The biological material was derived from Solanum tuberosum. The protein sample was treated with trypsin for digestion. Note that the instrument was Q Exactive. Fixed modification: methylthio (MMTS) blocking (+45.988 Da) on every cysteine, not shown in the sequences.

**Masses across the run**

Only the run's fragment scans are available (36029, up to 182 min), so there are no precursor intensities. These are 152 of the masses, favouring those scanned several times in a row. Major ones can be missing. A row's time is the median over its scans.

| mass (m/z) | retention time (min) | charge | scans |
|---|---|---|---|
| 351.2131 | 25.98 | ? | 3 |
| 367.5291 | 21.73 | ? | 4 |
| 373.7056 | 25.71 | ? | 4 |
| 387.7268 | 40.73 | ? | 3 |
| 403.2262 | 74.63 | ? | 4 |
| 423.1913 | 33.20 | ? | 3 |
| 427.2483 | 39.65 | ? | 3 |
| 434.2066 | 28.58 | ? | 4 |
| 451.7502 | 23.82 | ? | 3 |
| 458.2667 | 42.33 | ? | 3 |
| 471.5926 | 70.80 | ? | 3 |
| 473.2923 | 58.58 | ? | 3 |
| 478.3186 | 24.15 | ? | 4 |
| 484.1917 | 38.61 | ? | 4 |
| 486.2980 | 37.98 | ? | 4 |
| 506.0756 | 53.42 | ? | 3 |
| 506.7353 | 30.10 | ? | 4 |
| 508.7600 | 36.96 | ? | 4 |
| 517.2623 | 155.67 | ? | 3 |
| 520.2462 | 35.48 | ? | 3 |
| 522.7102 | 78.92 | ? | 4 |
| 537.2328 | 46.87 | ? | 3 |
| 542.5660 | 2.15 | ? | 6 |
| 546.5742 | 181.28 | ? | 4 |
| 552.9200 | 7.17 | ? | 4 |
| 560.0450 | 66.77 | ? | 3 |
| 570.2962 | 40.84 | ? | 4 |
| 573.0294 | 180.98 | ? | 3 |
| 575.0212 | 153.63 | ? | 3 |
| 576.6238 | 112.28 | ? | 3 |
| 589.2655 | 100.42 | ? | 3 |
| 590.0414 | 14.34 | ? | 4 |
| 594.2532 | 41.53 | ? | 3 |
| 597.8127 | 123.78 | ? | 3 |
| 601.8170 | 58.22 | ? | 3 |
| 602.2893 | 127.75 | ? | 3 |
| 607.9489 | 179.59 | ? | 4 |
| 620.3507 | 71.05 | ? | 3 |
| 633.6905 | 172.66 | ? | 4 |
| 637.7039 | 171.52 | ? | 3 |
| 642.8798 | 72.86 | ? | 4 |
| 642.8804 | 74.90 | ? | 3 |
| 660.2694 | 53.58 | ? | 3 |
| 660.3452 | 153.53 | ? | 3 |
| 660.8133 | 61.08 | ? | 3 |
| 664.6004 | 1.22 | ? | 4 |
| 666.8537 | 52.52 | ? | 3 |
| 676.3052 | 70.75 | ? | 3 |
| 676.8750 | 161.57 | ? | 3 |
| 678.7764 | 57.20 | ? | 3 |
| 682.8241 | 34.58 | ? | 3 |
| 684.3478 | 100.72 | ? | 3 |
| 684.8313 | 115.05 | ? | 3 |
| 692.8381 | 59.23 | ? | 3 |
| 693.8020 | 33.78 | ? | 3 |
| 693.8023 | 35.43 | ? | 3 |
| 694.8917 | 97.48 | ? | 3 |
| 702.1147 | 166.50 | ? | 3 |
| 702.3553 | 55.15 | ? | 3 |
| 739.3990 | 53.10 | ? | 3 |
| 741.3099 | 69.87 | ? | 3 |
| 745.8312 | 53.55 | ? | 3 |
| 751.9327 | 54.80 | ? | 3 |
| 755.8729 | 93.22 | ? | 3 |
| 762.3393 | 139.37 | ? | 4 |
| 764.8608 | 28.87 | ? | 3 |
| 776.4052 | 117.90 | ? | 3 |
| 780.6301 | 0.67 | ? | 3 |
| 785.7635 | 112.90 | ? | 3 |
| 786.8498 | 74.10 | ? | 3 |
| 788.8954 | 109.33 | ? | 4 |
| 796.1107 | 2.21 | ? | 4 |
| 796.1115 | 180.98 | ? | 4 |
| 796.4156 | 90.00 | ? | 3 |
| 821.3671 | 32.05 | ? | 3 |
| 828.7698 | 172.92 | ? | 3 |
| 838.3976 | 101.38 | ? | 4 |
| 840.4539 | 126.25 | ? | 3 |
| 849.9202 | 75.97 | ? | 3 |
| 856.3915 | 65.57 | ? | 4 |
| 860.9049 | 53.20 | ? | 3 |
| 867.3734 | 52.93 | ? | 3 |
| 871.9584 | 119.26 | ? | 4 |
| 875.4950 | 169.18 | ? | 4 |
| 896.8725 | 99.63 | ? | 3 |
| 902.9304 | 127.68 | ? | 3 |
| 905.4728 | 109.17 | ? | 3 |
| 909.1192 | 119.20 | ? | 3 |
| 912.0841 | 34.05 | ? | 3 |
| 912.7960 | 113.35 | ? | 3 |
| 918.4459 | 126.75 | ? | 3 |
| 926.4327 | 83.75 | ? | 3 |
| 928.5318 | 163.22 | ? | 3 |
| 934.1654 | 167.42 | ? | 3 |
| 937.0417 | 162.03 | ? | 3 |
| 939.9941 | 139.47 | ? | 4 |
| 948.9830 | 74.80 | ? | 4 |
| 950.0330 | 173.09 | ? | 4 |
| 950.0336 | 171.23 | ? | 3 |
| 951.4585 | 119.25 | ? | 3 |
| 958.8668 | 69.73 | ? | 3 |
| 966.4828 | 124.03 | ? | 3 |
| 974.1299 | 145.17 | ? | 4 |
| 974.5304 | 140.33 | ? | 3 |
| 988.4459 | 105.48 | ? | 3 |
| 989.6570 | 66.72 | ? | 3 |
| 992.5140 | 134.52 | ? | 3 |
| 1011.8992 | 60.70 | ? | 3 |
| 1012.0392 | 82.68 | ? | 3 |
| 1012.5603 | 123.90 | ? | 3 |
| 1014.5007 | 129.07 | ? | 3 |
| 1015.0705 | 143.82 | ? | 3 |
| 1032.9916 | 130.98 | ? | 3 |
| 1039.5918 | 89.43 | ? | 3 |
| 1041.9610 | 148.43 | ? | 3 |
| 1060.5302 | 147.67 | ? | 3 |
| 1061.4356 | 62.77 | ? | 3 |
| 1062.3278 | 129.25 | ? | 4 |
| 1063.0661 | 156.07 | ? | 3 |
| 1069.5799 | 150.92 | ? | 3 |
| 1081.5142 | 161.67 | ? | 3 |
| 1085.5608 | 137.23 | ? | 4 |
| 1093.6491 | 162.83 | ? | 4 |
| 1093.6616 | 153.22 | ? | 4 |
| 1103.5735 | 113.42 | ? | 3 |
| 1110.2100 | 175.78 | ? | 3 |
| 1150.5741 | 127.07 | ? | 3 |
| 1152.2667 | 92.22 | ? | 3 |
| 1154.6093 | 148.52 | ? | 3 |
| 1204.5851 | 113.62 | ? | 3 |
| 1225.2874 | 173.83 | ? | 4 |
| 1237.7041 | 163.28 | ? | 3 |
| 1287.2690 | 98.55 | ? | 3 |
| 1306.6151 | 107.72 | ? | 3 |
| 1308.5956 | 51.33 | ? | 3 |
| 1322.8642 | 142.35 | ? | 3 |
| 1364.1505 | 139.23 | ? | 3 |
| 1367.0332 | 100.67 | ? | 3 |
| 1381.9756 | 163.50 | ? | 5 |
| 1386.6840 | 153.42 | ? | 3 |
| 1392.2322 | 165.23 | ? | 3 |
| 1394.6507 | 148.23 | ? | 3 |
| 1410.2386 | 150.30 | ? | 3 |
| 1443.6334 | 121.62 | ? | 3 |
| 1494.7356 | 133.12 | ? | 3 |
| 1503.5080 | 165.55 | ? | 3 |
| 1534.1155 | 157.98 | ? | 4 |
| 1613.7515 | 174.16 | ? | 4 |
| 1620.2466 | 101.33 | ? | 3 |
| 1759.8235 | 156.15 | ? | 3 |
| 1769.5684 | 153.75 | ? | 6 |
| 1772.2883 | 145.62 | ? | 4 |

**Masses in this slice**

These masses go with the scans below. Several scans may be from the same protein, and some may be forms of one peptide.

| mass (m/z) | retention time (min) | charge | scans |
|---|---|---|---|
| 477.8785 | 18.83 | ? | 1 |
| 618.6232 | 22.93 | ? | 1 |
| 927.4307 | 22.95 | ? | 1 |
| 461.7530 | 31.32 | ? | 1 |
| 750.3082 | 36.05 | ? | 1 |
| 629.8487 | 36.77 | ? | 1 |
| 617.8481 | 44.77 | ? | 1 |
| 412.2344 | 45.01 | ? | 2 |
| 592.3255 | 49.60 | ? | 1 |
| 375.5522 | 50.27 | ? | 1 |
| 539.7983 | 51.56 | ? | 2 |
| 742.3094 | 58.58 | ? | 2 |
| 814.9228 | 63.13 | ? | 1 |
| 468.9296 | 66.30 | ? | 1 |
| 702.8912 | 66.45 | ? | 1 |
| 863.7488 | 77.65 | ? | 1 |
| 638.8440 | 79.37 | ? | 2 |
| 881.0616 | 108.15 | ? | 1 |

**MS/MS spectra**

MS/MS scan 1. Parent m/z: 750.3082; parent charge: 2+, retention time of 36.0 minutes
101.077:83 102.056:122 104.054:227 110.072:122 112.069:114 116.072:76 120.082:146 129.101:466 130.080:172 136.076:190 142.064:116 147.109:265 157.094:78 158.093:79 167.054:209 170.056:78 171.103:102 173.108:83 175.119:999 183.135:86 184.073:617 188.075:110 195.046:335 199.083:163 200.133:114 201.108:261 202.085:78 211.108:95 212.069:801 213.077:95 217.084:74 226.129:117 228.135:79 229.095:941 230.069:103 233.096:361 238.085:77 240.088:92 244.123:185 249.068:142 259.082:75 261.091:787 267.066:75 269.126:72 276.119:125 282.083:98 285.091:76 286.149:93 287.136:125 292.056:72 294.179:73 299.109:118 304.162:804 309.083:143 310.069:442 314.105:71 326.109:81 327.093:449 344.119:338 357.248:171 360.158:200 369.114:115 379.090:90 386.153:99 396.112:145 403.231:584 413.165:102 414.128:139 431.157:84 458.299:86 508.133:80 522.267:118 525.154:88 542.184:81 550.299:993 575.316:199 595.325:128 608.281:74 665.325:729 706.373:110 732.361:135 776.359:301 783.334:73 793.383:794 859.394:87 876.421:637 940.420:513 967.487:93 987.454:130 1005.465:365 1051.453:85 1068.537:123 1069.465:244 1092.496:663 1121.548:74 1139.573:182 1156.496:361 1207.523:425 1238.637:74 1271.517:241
Top hit: NNDSEM(ox)QDFVER 99%
Peak annotations: y1 at 175.119, y4 at 550.299, b2 at 229.095, y2 at 304.162, b2-NH3 at 212.069, y6 at 793.383, y5 at 665.325, y9-CH4SO at 1092.496, y7-CH4SO at 876.421, y3 at 403.231, y7 at 940.420, b3-NH3 at 327.093, y10-CH4SO at 1207.523, y8-CH4SO at 1005.465, y9 at 1156.496, b3 at 344.119, y6-NH3 at 776.359, y8 at 1069.465, y10 at 1271.517, imm M at 104.054, imm F at 120.082, b4-NH3 at 414.128, y2-NH3 at 287.136, imm E at 102.056, y2-H2O at 286.149, y8-H2O at 1051.453, b4 at 431.157, b3-H2O at 326.109, b5-H2O at 542.184, y1-NH3 at 158.093, int(SE) at 217.084
Further peaks fit a co-eluting peptide: MEVATDEQHTPIK, 2+, precursor 749.87. Ions: b2 at 261.091, y3 at 357.248, b3 at 360.158, y4 at 458.299, y8 at 967.487, y9 at 1068.537, y10 at 1139.573, y11 at 1238.637

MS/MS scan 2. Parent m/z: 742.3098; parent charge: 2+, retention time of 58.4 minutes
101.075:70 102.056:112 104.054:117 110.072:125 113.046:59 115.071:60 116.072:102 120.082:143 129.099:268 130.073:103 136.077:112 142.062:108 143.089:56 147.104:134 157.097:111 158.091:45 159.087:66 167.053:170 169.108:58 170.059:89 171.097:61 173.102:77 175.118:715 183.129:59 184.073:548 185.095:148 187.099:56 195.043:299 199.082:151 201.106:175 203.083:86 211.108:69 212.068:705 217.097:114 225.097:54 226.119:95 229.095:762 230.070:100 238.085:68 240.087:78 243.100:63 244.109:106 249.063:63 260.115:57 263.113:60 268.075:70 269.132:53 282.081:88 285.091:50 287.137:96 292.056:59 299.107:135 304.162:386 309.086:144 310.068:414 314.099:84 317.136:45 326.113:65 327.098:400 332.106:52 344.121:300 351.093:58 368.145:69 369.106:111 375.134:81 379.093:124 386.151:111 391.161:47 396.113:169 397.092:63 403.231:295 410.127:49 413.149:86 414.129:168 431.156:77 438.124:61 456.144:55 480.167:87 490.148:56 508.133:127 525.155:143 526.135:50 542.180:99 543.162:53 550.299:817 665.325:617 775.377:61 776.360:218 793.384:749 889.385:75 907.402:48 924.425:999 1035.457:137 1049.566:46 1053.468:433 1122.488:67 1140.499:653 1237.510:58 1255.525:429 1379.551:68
Compared with scan 1, the neutral mass is about 16.00 Da lighter. The peaks in common include scan 1's b3, b4, y1, y2, y3, y4, y5 and y6. Shifted by that mass: that scan's y7 to 924.425, y8 to 1053.468, y9 to 1140.499, y10 to 1255.525.
Top hit: NNDSEMQDFVER 99%
Peak annotations: y7 at 924.425, y4 at 550.299, b2 at 229.095, y6 at 793.384, y1 at 175.118, b2-NH3 at 212.068, y9 at 1140.499, y5 at 665.325, y8 at 1053.468, y10 at 1255.525, b3-NH3 at 327.098, y2 at 304.162, b3 at 344.121, y3 at 403.231, y6-NH3 at 776.360, b4-NH3 at 414.129, imm F at 120.082, y8-H2O at 1035.457, imm M at 104.054, imm E at 102.056, b5-H2O at 542.180, y2-NH3 at 287.137, int(DSE-H2O) at 314.099, int(MQD) at 375.134, b4 at 431.156, y9-H2O at 1122.488, b3-H2O at 326.113, y6-H2O at 775.377, y10-H2O at 1237.510, int(DSE) at 332.106, y7-NH3 at 907.402, int(QDF) at 391.161, y1-NH3 at 158.091

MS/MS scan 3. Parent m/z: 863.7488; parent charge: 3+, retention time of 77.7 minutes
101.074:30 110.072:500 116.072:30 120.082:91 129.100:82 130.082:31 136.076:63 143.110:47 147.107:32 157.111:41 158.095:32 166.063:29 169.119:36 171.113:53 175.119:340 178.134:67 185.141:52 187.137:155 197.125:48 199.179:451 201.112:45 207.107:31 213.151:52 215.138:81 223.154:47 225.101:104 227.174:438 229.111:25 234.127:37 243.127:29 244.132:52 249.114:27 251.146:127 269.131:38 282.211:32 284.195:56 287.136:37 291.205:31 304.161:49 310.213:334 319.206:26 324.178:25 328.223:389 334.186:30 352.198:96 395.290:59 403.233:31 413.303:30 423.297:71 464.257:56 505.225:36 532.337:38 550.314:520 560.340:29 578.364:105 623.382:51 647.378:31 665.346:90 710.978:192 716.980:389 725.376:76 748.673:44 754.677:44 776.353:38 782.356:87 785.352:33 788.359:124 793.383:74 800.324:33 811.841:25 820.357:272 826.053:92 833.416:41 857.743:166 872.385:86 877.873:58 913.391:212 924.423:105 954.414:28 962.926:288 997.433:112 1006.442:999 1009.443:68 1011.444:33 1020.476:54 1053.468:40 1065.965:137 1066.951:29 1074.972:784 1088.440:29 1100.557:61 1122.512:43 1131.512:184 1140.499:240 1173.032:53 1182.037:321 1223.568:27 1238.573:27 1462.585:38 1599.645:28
Against scan 2, this peptide measures about 1105.62 Da heavier. Shared peaks include scan 2's y1, y2, y3, y6, y7, y8 and y9.
Top hit: LLTLHSVADRNNDSEMQDFVER 99%
Peak annotations: y17²⁺ at 1006.442, y18²⁺ at 1074.972, imm H at 110.072, a2 at 199.179, b2 at 227.174, b3 at 328.223, y1 at 175.119, b3-H2O at 310.213, y20²⁺ at 1182.037, y16²⁺ at 962.926, y13²⁺ at 820.357, y9 at 1140.499, y15²⁺ at 913.391, y19²⁺ at 1131.512, precursor-H2O³⁺ at 857.743, y18-H2O²⁺ at 1065.965, y20³⁺ at 788.359, y17-H2O²⁺ at 997.433, b5 at 578.364, y7 at 924.423, int(TLH) at 352.198, y21³⁺ at 826.053, imm F at 120.082, int(LT) at 215.138, b13²⁺ at 725.376, y6 at 793.383, b4-H2O at 423.297, y14²⁺ at 877.873, b18²⁺ at 1020.476, y20-H2O²⁺ at 1173.032, int(VA) at 171.113, y2 at 304.161, y19³⁺ at 754.677, y19-H2O²⁺ at 1122.512, b15²⁺ at 833.416, y8 at 1053.468, y6-NH3 at 776.353, y2-NH3 at 287.136, y1-NH3 at 158.095, y3 at 403.233, int(TLH-H2O) at 334.186, y16-NH3²⁺ at 954.414, y21²⁺ at 1238.573, y13-NH3²⁺ at 811.841

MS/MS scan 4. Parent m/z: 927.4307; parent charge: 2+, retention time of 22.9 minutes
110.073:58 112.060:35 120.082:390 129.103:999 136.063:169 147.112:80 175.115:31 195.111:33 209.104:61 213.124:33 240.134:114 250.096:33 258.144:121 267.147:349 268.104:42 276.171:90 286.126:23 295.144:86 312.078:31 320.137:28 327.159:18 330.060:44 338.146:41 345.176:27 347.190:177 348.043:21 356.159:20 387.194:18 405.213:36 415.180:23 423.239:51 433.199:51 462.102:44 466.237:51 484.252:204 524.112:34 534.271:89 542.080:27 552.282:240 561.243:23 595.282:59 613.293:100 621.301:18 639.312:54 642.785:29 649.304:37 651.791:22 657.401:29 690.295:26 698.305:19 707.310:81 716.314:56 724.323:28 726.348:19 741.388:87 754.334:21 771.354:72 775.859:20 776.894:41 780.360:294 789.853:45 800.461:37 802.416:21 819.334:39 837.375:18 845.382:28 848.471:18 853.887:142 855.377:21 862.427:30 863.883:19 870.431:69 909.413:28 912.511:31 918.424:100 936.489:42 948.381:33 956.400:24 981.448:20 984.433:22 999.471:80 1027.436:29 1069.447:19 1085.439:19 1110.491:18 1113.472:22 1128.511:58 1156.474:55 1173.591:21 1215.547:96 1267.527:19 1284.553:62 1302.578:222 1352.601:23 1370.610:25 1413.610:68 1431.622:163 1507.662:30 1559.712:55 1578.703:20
Top hit: FFKESSEEEKEHAEK 99%
Peak annotations: y1-H2O at 129.103, imm F at 120.082, a2 at 267.147, y13²⁺ at 780.360, b4 at 552.282, y11 at 1302.578, y4 at 484.252, y3 at 347.190, y12 at 1431.622, y14²⁺ at 853.887, y2-H2O at 258.144, y5 at 613.293, precursor-H2O²⁺ at 918.424, y10 at 1215.547, int(FK) at 276.171, b4-H2O at 534.271, y6 at 741.388, b2 at 295.144, y12-H2O²⁺ at 707.310, y8 at 999.471, y1 at 147.112, y13-H2O²⁺ at 771.354, y7 at 870.431, y12-H2O at 1413.610, y11-H2O at 1284.553, int(HA) at 209.104, y5-H2O at 595.282, y9 at 1128.511, imm H at 110.073, y12²⁺ at 716.314, y13 at 1559.712, b5 at 639.312, y4-H2O at 466.237, b3 at 423.239, b13²⁺ at 789.853, int(EHA) at 338.146, int(FKE) at 405.213, b12 at 1507.662, y11-H2O²⁺ at 642.785, b14-H2O²⁺ at 845.382, int(EHA-H2O) at 320.137, int(KES) at 345.176, b11 at 1370.610, b11-H2O at 1352.601, b9 at 1113.472, b8 at 984.433, y11²⁺ at 651.791, b12²⁺ at 754.334, b7 at 855.377, y8-H2O at 981.448, b13 at 1578.703, b6 at 726.348, b7-H2O at 837.375, b5-H2O at 621.301, y9-H2O at 1110.491

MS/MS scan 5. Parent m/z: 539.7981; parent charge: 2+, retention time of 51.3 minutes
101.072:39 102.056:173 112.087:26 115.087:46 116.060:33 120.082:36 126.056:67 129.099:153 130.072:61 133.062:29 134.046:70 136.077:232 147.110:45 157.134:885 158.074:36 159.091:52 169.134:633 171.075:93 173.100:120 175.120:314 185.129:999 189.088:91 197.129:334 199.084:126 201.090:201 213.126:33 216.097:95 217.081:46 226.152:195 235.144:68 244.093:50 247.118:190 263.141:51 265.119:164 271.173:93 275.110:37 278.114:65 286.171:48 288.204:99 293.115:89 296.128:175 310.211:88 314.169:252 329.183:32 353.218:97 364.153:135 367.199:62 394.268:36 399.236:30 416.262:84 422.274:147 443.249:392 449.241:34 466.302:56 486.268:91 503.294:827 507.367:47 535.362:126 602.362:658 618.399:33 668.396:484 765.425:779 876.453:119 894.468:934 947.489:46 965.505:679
Top hit: IAEYVSQLR 99%
Peak annotations: b2 at 185.129, y7 at 894.468, a2 at 157.134, y4 at 503.294, y6 at 765.425, y8 at 965.505, y5 at 602.362, y1 at 175.120, b3 at 314.169, imm Y at 136.077, imm E at 102.056, int(EY-CO) at 265.119, int(AEY) at 364.153, y7-H2O at 876.453, y2 at 288.204, int(SQ) at 216.097, y4-NH3 at 486.268, int(EY) at 293.115, y3 at 416.262, int(YV-CO) at 235.144, int(YV) at 263.141, y8-H2O at 947.489, imm Q at 101.072, int(SQL) at 329.183, y3-NH3 at 399.236, imm R-NH3 at 112.087

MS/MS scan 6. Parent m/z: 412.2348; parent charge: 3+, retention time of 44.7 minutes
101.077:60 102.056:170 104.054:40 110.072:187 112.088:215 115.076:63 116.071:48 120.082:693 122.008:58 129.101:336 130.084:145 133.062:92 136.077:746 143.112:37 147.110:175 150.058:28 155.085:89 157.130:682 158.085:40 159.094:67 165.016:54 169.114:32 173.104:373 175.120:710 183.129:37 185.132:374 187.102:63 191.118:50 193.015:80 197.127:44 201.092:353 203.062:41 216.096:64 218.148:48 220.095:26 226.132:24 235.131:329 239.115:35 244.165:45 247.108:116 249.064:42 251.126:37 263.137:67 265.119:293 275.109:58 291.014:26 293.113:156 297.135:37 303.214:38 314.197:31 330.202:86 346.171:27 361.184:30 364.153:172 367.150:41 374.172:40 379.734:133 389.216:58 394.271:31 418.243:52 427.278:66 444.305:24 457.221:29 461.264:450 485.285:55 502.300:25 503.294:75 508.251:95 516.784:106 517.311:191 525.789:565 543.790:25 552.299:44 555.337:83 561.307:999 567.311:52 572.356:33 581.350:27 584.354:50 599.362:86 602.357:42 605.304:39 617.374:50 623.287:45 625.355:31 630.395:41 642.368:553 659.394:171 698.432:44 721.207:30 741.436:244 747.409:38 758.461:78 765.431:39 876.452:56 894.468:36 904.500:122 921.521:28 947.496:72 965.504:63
Against scan 5, this peptide measures about 156.10 Da heavier. Recurring here: that scan's b2 and y1. Moved by the same mass: that scan's y2 to 444.305 (y3 here), y3 to 572.356 (y4 here), y4 to 659.394 (y5 here), y5 to 758.461 (y6 here), y6 to 921.521 (y7 here).
Top hit: IAEYVSQLRR 99%
Peak annotations: y9²⁺ at 561.307, imm Y at 136.077, y1 at 175.120, y8²⁺ at 525.789, y5-NH3 at 642.368, y7²⁺ at 461.264, b2 at 185.132, int(EY-CO) at 265.119, y6-NH3 at 741.436, imm R-NH3 at 112.088, int(AEY) at 364.153, y5 at 659.394, imm E at 102.056, int(EY) at 293.113, y6²⁺ at 379.734, y7-NH3 at 904.500, y8-H2O²⁺ at 516.784, y5²⁺ at 330.202, y4-NH3 at 555.337, y6 at 758.461, int(YV) at 263.137, y3-NH3 at 427.278, int(SQ) at 216.096, int(SQLR) at 485.285, y9-H2O²⁺ at 552.299, y4 at 572.356, y2-NH3 at 314.197, y7 at 921.521, y3 at 444.305

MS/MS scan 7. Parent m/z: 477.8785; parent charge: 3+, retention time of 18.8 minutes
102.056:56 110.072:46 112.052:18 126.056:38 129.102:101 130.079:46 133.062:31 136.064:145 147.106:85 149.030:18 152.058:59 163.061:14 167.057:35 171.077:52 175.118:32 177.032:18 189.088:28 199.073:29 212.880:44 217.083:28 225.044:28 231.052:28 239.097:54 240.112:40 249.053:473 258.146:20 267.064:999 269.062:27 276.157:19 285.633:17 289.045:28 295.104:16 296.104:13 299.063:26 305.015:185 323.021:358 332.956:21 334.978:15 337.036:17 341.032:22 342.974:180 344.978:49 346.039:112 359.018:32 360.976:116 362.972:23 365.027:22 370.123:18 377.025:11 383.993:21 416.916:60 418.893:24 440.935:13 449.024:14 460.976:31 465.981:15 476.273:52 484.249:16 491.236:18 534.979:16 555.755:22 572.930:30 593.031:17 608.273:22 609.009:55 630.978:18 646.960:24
Top hit: not identified

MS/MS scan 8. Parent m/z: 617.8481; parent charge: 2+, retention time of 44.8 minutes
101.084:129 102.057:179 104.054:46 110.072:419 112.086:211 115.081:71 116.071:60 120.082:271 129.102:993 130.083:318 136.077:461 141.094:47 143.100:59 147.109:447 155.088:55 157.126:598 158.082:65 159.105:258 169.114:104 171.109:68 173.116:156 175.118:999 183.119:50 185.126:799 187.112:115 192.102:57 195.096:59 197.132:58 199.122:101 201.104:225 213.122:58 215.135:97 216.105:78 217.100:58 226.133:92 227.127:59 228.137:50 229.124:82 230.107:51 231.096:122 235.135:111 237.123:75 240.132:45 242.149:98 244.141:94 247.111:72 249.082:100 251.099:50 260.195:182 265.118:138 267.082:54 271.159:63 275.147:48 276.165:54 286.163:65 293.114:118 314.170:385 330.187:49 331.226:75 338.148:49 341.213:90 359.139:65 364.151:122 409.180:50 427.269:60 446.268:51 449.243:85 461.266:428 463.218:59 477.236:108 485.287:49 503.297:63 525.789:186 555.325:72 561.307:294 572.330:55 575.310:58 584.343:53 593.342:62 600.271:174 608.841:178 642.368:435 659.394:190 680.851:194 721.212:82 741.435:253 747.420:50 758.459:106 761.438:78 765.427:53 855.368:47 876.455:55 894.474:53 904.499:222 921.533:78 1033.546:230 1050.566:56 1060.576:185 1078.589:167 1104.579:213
Same neutral mass as scan 6, in a different charge state and at about the same time. Recurring here: that scan's b2, y1, y5, y6, y7, y7²⁺, y8²⁺ and y9²⁺.
Top hit: IAEYVSQLRR 99%
Peak annotations: y1 at 175.118, b2 at 185.126, imm Y at 136.077, y5-NH3 at 642.368, y7²⁺ at 461.266, b3 at 314.170, y9²⁺ at 561.307, y6-NH3 at 741.435, y8-NH3 at 1033.546, y7-NH3 at 904.499, y9-NH3 at 1104.579, imm R-NH3 at 112.086, y5 at 659.394, y8²⁺ at 525.789, b9 at 1060.576, precursor-H2O²⁺ at 608.841, int(AEY) at 364.151, b4 at 477.236, y6 at 758.459, y7 at 921.533, int(AEYV) at 463.218, y8 at 1050.566

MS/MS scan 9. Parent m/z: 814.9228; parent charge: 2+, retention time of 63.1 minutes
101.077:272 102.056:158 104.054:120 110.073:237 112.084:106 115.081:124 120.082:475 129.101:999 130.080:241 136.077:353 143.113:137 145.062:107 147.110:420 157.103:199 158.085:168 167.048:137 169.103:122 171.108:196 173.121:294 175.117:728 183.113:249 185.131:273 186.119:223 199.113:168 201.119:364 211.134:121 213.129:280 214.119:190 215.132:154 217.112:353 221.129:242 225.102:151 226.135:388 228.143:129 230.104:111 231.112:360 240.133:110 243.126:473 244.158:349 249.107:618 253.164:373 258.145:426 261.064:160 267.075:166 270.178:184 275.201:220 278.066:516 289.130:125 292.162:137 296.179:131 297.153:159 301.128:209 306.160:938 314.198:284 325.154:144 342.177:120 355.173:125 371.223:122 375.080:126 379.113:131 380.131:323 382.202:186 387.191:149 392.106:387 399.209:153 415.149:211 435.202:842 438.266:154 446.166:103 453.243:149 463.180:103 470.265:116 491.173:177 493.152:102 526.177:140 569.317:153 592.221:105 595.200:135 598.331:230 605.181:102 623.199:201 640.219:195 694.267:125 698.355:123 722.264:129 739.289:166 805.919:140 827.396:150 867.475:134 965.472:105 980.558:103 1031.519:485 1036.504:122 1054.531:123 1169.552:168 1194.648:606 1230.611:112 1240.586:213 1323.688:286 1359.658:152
Top hit: LREAQPTAIVDEMR 99%
Peak annotations: y2 at 306.160, y3 at 435.202, y1 at 175.117, b11 at 1194.648, y9 at 1031.519, b2-NH3 at 253.164, b12 at 1323.688, b5 at 598.331, imm E at 102.056, y12 at 1359.658, b4-NH3 at 453.243, precursor-H2O²⁺ at 805.919, b8 at 867.475, y2-NH3 at 289.130, imm M at 104.054, b4 at 470.265, y11 at 1230.611, b9 at 980.558
Further peaks fit a co-eluting peptide: SGLEADNLEEMYKK, 2+, precursor 813.89. Ions: b2 at 145.062, b3 at 258.145, y5 at 698.355, y6 at 827.396, y8 at 1054.531, y9 at 1169.552, y10 at 1240.586

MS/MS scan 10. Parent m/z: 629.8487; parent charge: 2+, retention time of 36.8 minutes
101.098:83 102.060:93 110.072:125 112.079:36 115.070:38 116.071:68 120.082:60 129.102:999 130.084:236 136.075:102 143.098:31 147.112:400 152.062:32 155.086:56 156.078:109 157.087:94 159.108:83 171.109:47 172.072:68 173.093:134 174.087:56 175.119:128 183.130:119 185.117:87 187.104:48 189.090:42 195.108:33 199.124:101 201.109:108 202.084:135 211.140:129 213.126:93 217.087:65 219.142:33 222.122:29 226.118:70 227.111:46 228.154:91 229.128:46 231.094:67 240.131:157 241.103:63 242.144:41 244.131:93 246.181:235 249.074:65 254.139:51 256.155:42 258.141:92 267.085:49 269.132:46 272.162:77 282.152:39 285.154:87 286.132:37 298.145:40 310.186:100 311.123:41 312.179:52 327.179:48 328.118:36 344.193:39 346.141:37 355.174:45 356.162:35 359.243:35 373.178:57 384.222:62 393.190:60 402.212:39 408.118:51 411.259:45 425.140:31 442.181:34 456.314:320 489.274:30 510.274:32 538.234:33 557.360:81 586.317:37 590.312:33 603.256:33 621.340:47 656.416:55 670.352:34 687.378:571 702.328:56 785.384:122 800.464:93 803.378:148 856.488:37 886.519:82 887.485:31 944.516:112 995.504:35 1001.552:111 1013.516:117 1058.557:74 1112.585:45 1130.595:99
Top hit: KEDTEVTPLVK 99%
Peak annotations: y1-H2O at 129.102, y1 at 147.112, y4 at 456.314, y1-NH3 at 130.084, y2 at 246.181, b2-H2O at 240.131, b7 at 803.378, b9 at 1013.516, y9 at 1001.552, y10 at 1130.595, b2 at 258.141, y8 at 886.519, y5 at 557.360, b7-H2O²⁺ at 393.190, b3 at 373.178, b6 at 702.328, precursor-NH3²⁺ at 621.340, b10 at 1112.585, int(VTPL) at 411.259, b9-H2O at 995.504, b5 at 603.256
Further peaks fit a co-eluting peptide: NSNGSLPTSNIR, 2+, precursor 630.32. Ions: y1 at 175.119, b2 at 202.084, y4 at 489.274, y6 at 687.378, y7 at 800.464, y9 at 944.516, y10 at 1058.557

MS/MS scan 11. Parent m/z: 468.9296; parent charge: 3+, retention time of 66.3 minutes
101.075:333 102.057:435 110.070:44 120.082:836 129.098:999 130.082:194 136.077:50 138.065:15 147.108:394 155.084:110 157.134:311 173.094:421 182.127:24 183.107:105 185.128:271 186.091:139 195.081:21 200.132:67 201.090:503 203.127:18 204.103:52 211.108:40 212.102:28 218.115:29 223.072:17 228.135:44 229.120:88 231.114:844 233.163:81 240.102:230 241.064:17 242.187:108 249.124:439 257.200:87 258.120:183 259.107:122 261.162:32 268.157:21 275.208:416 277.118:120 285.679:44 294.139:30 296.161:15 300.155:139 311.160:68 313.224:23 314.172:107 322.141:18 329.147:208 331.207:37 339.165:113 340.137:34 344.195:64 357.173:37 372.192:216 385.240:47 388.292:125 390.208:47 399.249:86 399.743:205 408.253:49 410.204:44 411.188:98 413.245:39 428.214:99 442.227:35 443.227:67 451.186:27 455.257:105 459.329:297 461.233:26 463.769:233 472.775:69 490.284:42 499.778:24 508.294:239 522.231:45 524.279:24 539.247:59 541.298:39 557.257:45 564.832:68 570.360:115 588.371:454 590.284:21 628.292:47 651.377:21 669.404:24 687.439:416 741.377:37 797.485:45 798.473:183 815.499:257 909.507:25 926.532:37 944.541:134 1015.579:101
Top hit: EFLAEQVEAIKK 99%
Peak annotations: imm F at 120.082, y5 at 588.371, a2 at 249.124, a1 at 102.057, y2 at 275.208, y6 at 687.439, int(LA-CO) at 157.134, y4 at 459.329, int(LA) at 185.128, y7 at 815.499, y9²⁺ at 508.294, y8-H2O²⁺ at 463.769, b3-H2O at 372.192, int(AEQ) at 329.147, y7-NH3²⁺ at 399.743, y7-NH3 at 798.473, int(VEA) at 300.155, y8 at 944.541, y3 at 388.292, b2-H2O at 259.107, b2 at 277.118, y5-H2O at 570.360, int(IK) at 242.187, int(LAE) at 314.172, y9 at 1015.579, int(AEQV) at 428.214, int(VE) at 229.120, y7-H2O²⁺ at 399.249, int(FL-CO) at 233.163, y8²⁺ at 472.775, y10²⁺ at 564.832, b4-H2O at 443.227, y7²⁺ at 408.253, y7-H2O at 797.485, int(QV) at 228.135, int(VE-H2O) at 211.108, y8-H2O at 926.532, int(LAEQ) at 442.227, int(FL) at 261.162, y9-NH3²⁺ at 499.778, int(AIK) at 313.224, b5 at 590.284, int(LAE-H2O) at 296.161

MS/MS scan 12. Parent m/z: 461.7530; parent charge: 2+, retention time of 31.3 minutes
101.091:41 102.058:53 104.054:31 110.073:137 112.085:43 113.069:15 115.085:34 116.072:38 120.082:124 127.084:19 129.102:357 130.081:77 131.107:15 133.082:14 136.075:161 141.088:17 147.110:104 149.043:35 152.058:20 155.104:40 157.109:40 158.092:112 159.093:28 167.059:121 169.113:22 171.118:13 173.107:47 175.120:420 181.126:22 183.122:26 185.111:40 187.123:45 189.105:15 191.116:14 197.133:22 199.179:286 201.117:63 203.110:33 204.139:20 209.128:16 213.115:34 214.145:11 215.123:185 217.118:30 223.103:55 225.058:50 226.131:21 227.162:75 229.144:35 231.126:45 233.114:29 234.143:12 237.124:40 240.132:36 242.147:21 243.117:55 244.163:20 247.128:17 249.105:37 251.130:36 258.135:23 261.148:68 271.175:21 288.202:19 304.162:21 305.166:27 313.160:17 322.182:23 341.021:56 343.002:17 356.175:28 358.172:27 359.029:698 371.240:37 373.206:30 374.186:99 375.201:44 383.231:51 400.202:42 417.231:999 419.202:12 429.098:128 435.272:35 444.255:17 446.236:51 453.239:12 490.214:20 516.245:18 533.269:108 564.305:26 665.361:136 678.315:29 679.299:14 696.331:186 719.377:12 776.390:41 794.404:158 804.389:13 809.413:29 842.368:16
Top hit: KETELFR 95%
Peak annotations: y1 at 175.120, y6 at 794.404, y5 at 665.361, imm F at 120.082, y1-NH3 at 158.092, y6-H2O at 776.390, y1-H2O at 157.109, b2-H2O at 240.132, y3 at 435.272, y1-NH3 M+1 at 159.093, y2-NH3 at 305.166, y4 at 564.305, y2 at 322.182, precursor-NH3²⁺ at 453.239
Further peaks fit a co-eluting peptide: LLYSANGGK, 2+, precursor 461.75. Ions: y4 at 375.201, y5 at 446.236, y6 at 533.269, y7 at 696.331, b7 at 719.377, y8 at 809.413

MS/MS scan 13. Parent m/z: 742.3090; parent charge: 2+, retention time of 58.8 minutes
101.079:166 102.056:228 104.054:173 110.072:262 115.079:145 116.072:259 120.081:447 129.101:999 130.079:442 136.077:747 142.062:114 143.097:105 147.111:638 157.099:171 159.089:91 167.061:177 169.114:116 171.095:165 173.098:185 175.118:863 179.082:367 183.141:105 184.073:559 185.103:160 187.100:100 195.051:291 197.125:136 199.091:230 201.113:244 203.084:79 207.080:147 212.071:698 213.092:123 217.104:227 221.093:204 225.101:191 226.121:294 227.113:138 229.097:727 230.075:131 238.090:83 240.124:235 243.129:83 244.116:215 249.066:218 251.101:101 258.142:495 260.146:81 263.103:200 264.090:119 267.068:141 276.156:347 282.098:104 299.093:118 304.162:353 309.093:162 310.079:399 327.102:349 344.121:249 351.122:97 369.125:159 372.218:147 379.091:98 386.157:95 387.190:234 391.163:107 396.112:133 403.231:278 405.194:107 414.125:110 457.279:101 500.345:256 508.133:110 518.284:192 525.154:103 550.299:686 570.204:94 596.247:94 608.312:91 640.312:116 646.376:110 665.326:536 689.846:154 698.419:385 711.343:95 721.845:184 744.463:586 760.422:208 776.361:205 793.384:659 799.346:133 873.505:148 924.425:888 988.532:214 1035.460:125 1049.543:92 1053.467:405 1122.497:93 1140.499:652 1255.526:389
The same precursor as scan 2 and at about the same time. Recurring here: scan 2's y3, y4, y5, y6, y7, y8, y9 and y10.
Top hit: NNDSEMQDFVER 99%
Peak annotations: y7 at 924.425, y1 at 175.118, y4 at 550.299, y6 at 793.384, y9 at 1140.499, y5 at 665.326, imm F at 120.081, y8 at 1053.467, y10 at 1255.526, y2 at 304.162, y3 at 403.231, b3 at 344.121, imm E at 102.056, y6-NH3 at 776.361, imm M at 104.054, y8-H2O at 1035.460, b4-NH3 at 414.125, int(QDF) at 391.163, y9-H2O at 1122.497

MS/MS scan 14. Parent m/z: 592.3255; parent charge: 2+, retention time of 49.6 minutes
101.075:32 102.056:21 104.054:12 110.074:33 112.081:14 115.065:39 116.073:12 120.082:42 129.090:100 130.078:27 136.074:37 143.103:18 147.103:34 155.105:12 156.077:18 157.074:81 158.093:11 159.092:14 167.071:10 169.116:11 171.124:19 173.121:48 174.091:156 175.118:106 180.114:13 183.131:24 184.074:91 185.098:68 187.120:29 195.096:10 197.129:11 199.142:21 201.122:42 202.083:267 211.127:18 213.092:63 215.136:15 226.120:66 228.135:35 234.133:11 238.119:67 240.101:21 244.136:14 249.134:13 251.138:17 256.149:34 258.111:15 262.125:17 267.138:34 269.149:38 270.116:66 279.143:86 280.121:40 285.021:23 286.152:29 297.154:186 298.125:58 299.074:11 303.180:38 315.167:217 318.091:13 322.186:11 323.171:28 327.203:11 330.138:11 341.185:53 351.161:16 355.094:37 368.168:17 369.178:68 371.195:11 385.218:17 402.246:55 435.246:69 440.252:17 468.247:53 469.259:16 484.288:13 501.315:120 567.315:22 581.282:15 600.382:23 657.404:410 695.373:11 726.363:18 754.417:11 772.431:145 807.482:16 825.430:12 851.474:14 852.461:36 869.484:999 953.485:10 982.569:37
Top hit: NSLPDGVVVQR 99%
Peak annotations: y8 at 869.484, y6 at 657.404, b2 at 202.083, b3 at 315.167, b3-H2O at 297.154, y7 at 772.431, y4 at 501.315, y1 at 175.118, b2-H2O at 184.074, y8²⁺ at 435.246, int(PDGV) at 369.178, y3 at 402.246, int(PDGVV) at 468.247, int(SL) at 201.122, y2 at 303.180, y9 at 982.569, y8-NH3 at 852.461, int(VQ) at 228.135, y2-NH3 at 286.152, y5 at 600.382, int(PDGVVV) at 567.315, int(VV) at 199.142, y3-NH3 at 385.218, y8-H2O at 851.474, y4-NH3 at 484.288, int(DGVV) at 371.195, y7-H2O at 754.417, int(VVQ) at 327.203, y1-NH3 at 158.093

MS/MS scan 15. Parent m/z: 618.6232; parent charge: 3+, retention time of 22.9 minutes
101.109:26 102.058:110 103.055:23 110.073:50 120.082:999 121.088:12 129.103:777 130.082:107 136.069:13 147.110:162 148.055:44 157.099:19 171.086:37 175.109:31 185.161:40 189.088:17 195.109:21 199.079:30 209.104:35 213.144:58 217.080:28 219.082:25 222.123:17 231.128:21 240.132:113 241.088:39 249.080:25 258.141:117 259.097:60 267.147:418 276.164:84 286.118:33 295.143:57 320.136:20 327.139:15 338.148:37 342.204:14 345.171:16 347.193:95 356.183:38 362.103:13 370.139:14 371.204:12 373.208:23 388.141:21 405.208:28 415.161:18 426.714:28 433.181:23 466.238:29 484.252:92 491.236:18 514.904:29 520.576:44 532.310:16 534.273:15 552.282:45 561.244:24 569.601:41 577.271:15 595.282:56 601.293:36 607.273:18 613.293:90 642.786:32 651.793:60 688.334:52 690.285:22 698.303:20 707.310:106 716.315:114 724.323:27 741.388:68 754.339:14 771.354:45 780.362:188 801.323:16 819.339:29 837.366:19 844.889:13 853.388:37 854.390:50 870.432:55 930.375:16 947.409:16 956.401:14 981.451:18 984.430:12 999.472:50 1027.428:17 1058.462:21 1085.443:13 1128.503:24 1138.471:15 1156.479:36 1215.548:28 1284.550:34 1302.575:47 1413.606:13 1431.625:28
Same neutral mass as scan 4, in a different charge state and at about the same time. The peaks in common include that scan's y8, y9, y10, y11, y11²⁺, y12, y12²⁺ and y13²⁺.
Top hit: FFKESSEEEKEHAEK 99%
Peak annotations: imm F at 120.082, y1-H2O at 129.103, a2 at 267.147, y13²⁺ at 780.362, y1 at 147.110, y2-H2O at 258.141, y12²⁺ at 716.315, y12-H2O²⁺ at 707.310, y3 at 347.193, y4 at 484.252, y5 at 613.293, y6 at 741.388, y11²⁺ at 651.793, b2 at 295.143, y5-H2O at 595.282, y7 at 870.432, y8 at 999.472, imm H at 110.073, y11 at 1302.575, y13-H2O²⁺ at 771.354, b4 at 552.282, y13³⁺ at 520.576, y14³⁺ at 569.601, int(EHA) at 338.148, int(HA) at 209.104, y11-H2O²⁺ at 642.786, y4-H2O at 466.238, y7-H2O²⁺ at 426.714, int(ES) at 217.080, y10 at 1215.548, y12 at 1431.625, imm K at 101.109, y9 at 1128.503, int(EHA-H2O) at 320.136, b7-H2O at 837.366, y8-H2O at 981.451, y8-H2O²⁺ at 491.236, int(ES-CO) at 189.088, b4-H2O at 534.273, b12²⁺ at 754.339, y14-H2O²⁺ at 844.889, y12-H2O at 1413.606, b8 at 984.430

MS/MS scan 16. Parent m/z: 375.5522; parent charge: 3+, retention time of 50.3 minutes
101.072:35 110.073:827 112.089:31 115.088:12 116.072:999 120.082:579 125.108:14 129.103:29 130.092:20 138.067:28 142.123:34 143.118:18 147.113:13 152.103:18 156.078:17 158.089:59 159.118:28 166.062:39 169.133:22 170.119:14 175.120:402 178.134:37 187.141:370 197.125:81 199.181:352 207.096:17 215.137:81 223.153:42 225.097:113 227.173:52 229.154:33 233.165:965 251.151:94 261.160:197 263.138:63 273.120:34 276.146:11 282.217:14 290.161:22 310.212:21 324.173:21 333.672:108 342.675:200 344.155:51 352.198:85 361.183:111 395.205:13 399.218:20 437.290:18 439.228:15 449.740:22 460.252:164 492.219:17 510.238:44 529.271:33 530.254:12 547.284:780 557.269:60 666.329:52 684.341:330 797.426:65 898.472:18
Against scan 3, this peptide measures about 1464.59 Da lighter. Recurring here: scan 3's b2 and y1. Moved by the same mass, divided by the ion's charge: scan 3's y18²⁺ to 342.675 (y6²⁺ here), y19²⁺ to 399.218 (y7²⁺ here), y20²⁺ to 449.740 (y8²⁺ here).
Top hit: LLTLHSVADR 99%
Peak annotations: imm H at 110.073, y5 at 547.284, y1 at 175.120, a2 at 199.181, y6 at 684.341, y6²⁺ at 342.675, y4 at 460.252, int(HS) at 225.097, y3 at 361.183, y6-H2O²⁺ at 333.672, int(LH) at 251.151, int(TLH) at 352.198, int(LT) at 215.137, y7 at 797.426, b2 at 227.173, y6-H2O at 666.329, y3-NH3 at 344.155, int(LH-CO) at 223.153, y2-NH3 at 273.120, y5-H2O at 529.271, y8²⁺ at 449.740, b3-H2O at 310.212, y7²⁺ at 399.218, y8 at 898.472, int(TLHS) at 439.228, int(HSVA) at 395.205, y5-NH3 at 530.254

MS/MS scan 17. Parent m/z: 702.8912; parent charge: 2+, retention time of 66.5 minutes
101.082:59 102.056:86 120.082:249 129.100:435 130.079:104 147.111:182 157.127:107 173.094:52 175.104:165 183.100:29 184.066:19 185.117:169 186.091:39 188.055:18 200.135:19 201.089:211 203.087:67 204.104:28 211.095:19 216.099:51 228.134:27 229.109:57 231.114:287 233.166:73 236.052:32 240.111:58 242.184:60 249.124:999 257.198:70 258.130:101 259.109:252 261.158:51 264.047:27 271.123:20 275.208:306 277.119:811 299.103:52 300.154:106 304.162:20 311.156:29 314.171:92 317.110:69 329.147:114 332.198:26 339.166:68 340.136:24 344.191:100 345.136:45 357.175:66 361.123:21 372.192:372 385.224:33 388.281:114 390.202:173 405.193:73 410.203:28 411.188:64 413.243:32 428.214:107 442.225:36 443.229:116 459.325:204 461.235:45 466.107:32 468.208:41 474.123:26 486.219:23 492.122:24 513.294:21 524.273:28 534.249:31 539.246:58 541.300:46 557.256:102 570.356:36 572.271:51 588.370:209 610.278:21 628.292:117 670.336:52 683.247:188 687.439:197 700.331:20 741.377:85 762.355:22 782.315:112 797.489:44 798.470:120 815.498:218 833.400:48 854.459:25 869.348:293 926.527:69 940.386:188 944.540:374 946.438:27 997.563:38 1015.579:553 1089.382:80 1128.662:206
The same neutral mass as scan 11, in a different charge state and at about the same time. Recurring here: scan 11's b2, y2, y4, y5, y6, y7, y8 and y9.
Top hit: EFLAEQVEAIKK 99%
Peak annotations: a2 at 249.124, b2 at 277.119, y9 at 1015.579, y8 at 944.540, b3-H2O at 372.192, y2 at 275.208, b2-H2O at 259.109, imm F at 120.082, y7 at 815.498, y5 at 588.370, y10 at 1128.662, y4 at 459.325, y6 at 687.439, y1 at 147.111, b3 at 390.202, y7-NH3 at 798.470, b4-H2O at 443.229, int(AEQ) at 329.147, int(AEQV) at 428.214, int(VEA) at 300.154, int(LAE) at 314.171, a1 at 102.056, int(FL-CO) at 233.166, y2-H2O at 257.198, y8-H2O at 926.527, int(EQV-H2O) at 339.166, int(EQV) at 357.175, int(IK) at 242.184, b5-H2O at 572.271, int(FL) at 261.158, b4 at 461.235, y7-H2O at 797.489, y9-H2O at 997.563, y5-H2O at 570.356, int(QV) at 228.134, int(FLA) at 332.198, int(EQVE) at 486.219, b6-H2O at 700.331

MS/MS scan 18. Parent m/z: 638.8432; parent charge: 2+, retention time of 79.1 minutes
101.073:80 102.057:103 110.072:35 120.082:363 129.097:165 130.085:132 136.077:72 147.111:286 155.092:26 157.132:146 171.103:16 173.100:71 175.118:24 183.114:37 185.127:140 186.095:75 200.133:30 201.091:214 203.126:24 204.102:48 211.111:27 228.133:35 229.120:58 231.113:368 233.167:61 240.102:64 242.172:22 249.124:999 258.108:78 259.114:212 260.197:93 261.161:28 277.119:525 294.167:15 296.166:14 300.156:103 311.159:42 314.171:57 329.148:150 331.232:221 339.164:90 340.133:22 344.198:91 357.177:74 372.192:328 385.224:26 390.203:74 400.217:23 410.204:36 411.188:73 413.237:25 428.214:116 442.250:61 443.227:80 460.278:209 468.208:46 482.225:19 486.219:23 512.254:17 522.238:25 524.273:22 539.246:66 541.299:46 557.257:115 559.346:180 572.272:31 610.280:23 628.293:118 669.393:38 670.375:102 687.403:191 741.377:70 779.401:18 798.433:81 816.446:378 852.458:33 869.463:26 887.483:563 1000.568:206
Against scan 11, this peptide measures about 128.10 Da lighter. Shared peaks include that scan's b2. Moved by the same mass: that scan's y2 to 147.111 (y1 here), y3 to 260.197 (y2 here), y4 to 331.232 (y3 here), y5 to 460.278 (y4 here), y6 to 559.346 (y5 here).
Top hit: EFLAEQVEAIK 99%
Peak annotations: a2 at 249.124, y8 at 887.483, b2 at 277.119, y7 at 816.446, imm F at 120.082, b3-H2O at 372.192, y1 at 147.111, y3 at 331.232, y4 at 460.278, y9 at 1000.568, y6 at 687.403, y5 at 559.346, int(AEQ) at 329.148, int(LA-CO) at 157.132, int(LA) at 185.127, y1-NH3 at 130.085, int(AEQV) at 428.214, a1 at 102.057, int(VEA) at 300.156, y6-NH3 at 670.375, y2 at 260.197, int(EQV-H2O) at 339.164, y7-H2O at 798.433, b4-H2O at 443.227, int(EQ) at 258.108, b3 at 390.203, int(EQV) at 357.177, int(FL-CO) at 233.167, int(VE) at 229.120, int(LAE) at 314.171, y6-H2O at 669.393, int(QV) at 228.133, b5-H2O at 572.272, int(FL) at 261.161, y8-H2O at 869.463, int(VEAI) at 413.237, y7-NH3²⁺ at 400.217, int(EQVE) at 486.219

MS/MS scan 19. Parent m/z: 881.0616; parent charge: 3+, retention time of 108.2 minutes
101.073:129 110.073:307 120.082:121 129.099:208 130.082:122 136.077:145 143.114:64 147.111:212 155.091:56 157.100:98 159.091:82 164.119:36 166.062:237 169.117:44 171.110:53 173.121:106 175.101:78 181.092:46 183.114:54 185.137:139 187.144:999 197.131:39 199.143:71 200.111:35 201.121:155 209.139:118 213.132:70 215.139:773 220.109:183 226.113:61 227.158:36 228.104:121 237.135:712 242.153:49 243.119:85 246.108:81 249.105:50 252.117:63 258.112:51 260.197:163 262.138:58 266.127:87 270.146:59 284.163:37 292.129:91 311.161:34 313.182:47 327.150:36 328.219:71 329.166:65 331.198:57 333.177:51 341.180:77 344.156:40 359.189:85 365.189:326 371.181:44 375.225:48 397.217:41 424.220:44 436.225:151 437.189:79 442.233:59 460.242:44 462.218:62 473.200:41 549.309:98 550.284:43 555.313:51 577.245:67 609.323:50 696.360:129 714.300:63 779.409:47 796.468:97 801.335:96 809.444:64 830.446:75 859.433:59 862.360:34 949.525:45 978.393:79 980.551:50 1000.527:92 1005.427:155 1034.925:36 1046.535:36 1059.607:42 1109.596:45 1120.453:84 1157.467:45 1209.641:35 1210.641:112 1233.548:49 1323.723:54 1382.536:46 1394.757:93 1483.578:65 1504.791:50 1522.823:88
Top hit: TLISSAITNQETCLDGFSHDEADK 99%
Peak annotations: a2 at 187.144, b2 at 215.139, imm H at 110.073, y1 at 147.111, y9 at 1005.427, imm F at 120.082, y7 at 801.335, int(GFS) at 292.129, int(ISSA) at 359.189, y10 at 1120.453, int(SSA) at 246.108, y17²⁺ at 978.393, b3 at 328.219, y5 at 577.245, y13 at 1483.578, y6 at 714.300, y4 at 462.218, y2 at 262.138, b6-H2O at 555.313, y3 at 333.177, y11 at 1233.548, y12 at 1382.536, y21²⁺ at 1157.467, int(TNQE) at 473.200, int(TNQ) at 344.156, b2-H2O at 197.131, y18²⁺ at 1034.925
Further peaks fit a co-eluting peptide: VHQALTEVAISSFDIK, 2+, precursor 879.47. Ions: b2 at 237.135, y2 at 260.197, y3 at 375.225, b5 at 549.309, y5 at 609.323, y6 at 696.360, y11 at 1209.641

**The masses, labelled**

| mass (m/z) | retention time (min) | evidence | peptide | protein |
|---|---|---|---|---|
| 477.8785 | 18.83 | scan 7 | unassigned | - |
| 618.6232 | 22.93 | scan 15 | FFKESSEEEKEHAEK | Ferritin (M1CUL2) |
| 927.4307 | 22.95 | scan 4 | FFKESSEEEKEHAEK | Ferritin (M1CUL2) |
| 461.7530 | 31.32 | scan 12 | KETELFR | BSD domain-containing protein (A0ABQ7TX33) |
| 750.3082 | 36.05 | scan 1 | NNDSEM(ox)QDFVER | Ferritin (M1CUL2) |
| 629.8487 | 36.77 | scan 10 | KEDTEVTPLVK | BSD domain-containing protein (A0ABQ7TX33) |
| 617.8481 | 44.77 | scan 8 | IAEYVSQLRR | Ferritin (M1CUL2) |
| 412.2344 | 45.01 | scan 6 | IAEYVSQLRR | Ferritin (M1CUL2) |
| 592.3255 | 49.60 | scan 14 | NSLPDGVVVQR | EIF6 |
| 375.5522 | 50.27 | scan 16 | LLTLHSVADR | Ferritin (M1CUL2) |
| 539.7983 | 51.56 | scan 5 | IAEYVSQLR | Ferritin (M1CUL2) |
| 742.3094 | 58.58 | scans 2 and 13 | NNDSEMQDFVER | Ferritin (M1CUL2) |
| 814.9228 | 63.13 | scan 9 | LREAQPTAIVDEMR | EIF6 |
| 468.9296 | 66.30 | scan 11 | EFLAEQVEAIKK | Ferritin (M1CUL2) |
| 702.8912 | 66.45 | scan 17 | EFLAEQVEAIKK | Ferritin (M1CUL2) |
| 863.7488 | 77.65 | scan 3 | LLTLHSVADRNNDSEMQDFVER | Ferritin (M1CUL2) |
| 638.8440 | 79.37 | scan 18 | EFLAEQVEAIK | Ferritin (M1CUL2) |
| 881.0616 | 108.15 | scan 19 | TLISSAITNQETCLDGFSHDEADK | PEST2 |

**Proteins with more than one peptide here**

- Scans 1, 2, 3, 4, 5, 6, 8, 11, 13, 15, 16, 17 and 18: 8 peptides of Ferritin (LOC102577652, M1CUL2). These scans cover residues 117-131 and 181-224 of its 240 residues.
- Scans 9 and 14: 2 peptides of Eukaryotic translation initiation factor 6 (EIF6, M1C4H3). These scans cover residues 86-96 and 224-237 of its 245 residues.
- Scans 10 and 12: 2 peptides of BSD domain-containing protein (KY290_037382, A0ABQ7TX33). These scans cover residues 98-104 and 420-430 of its 513 residues.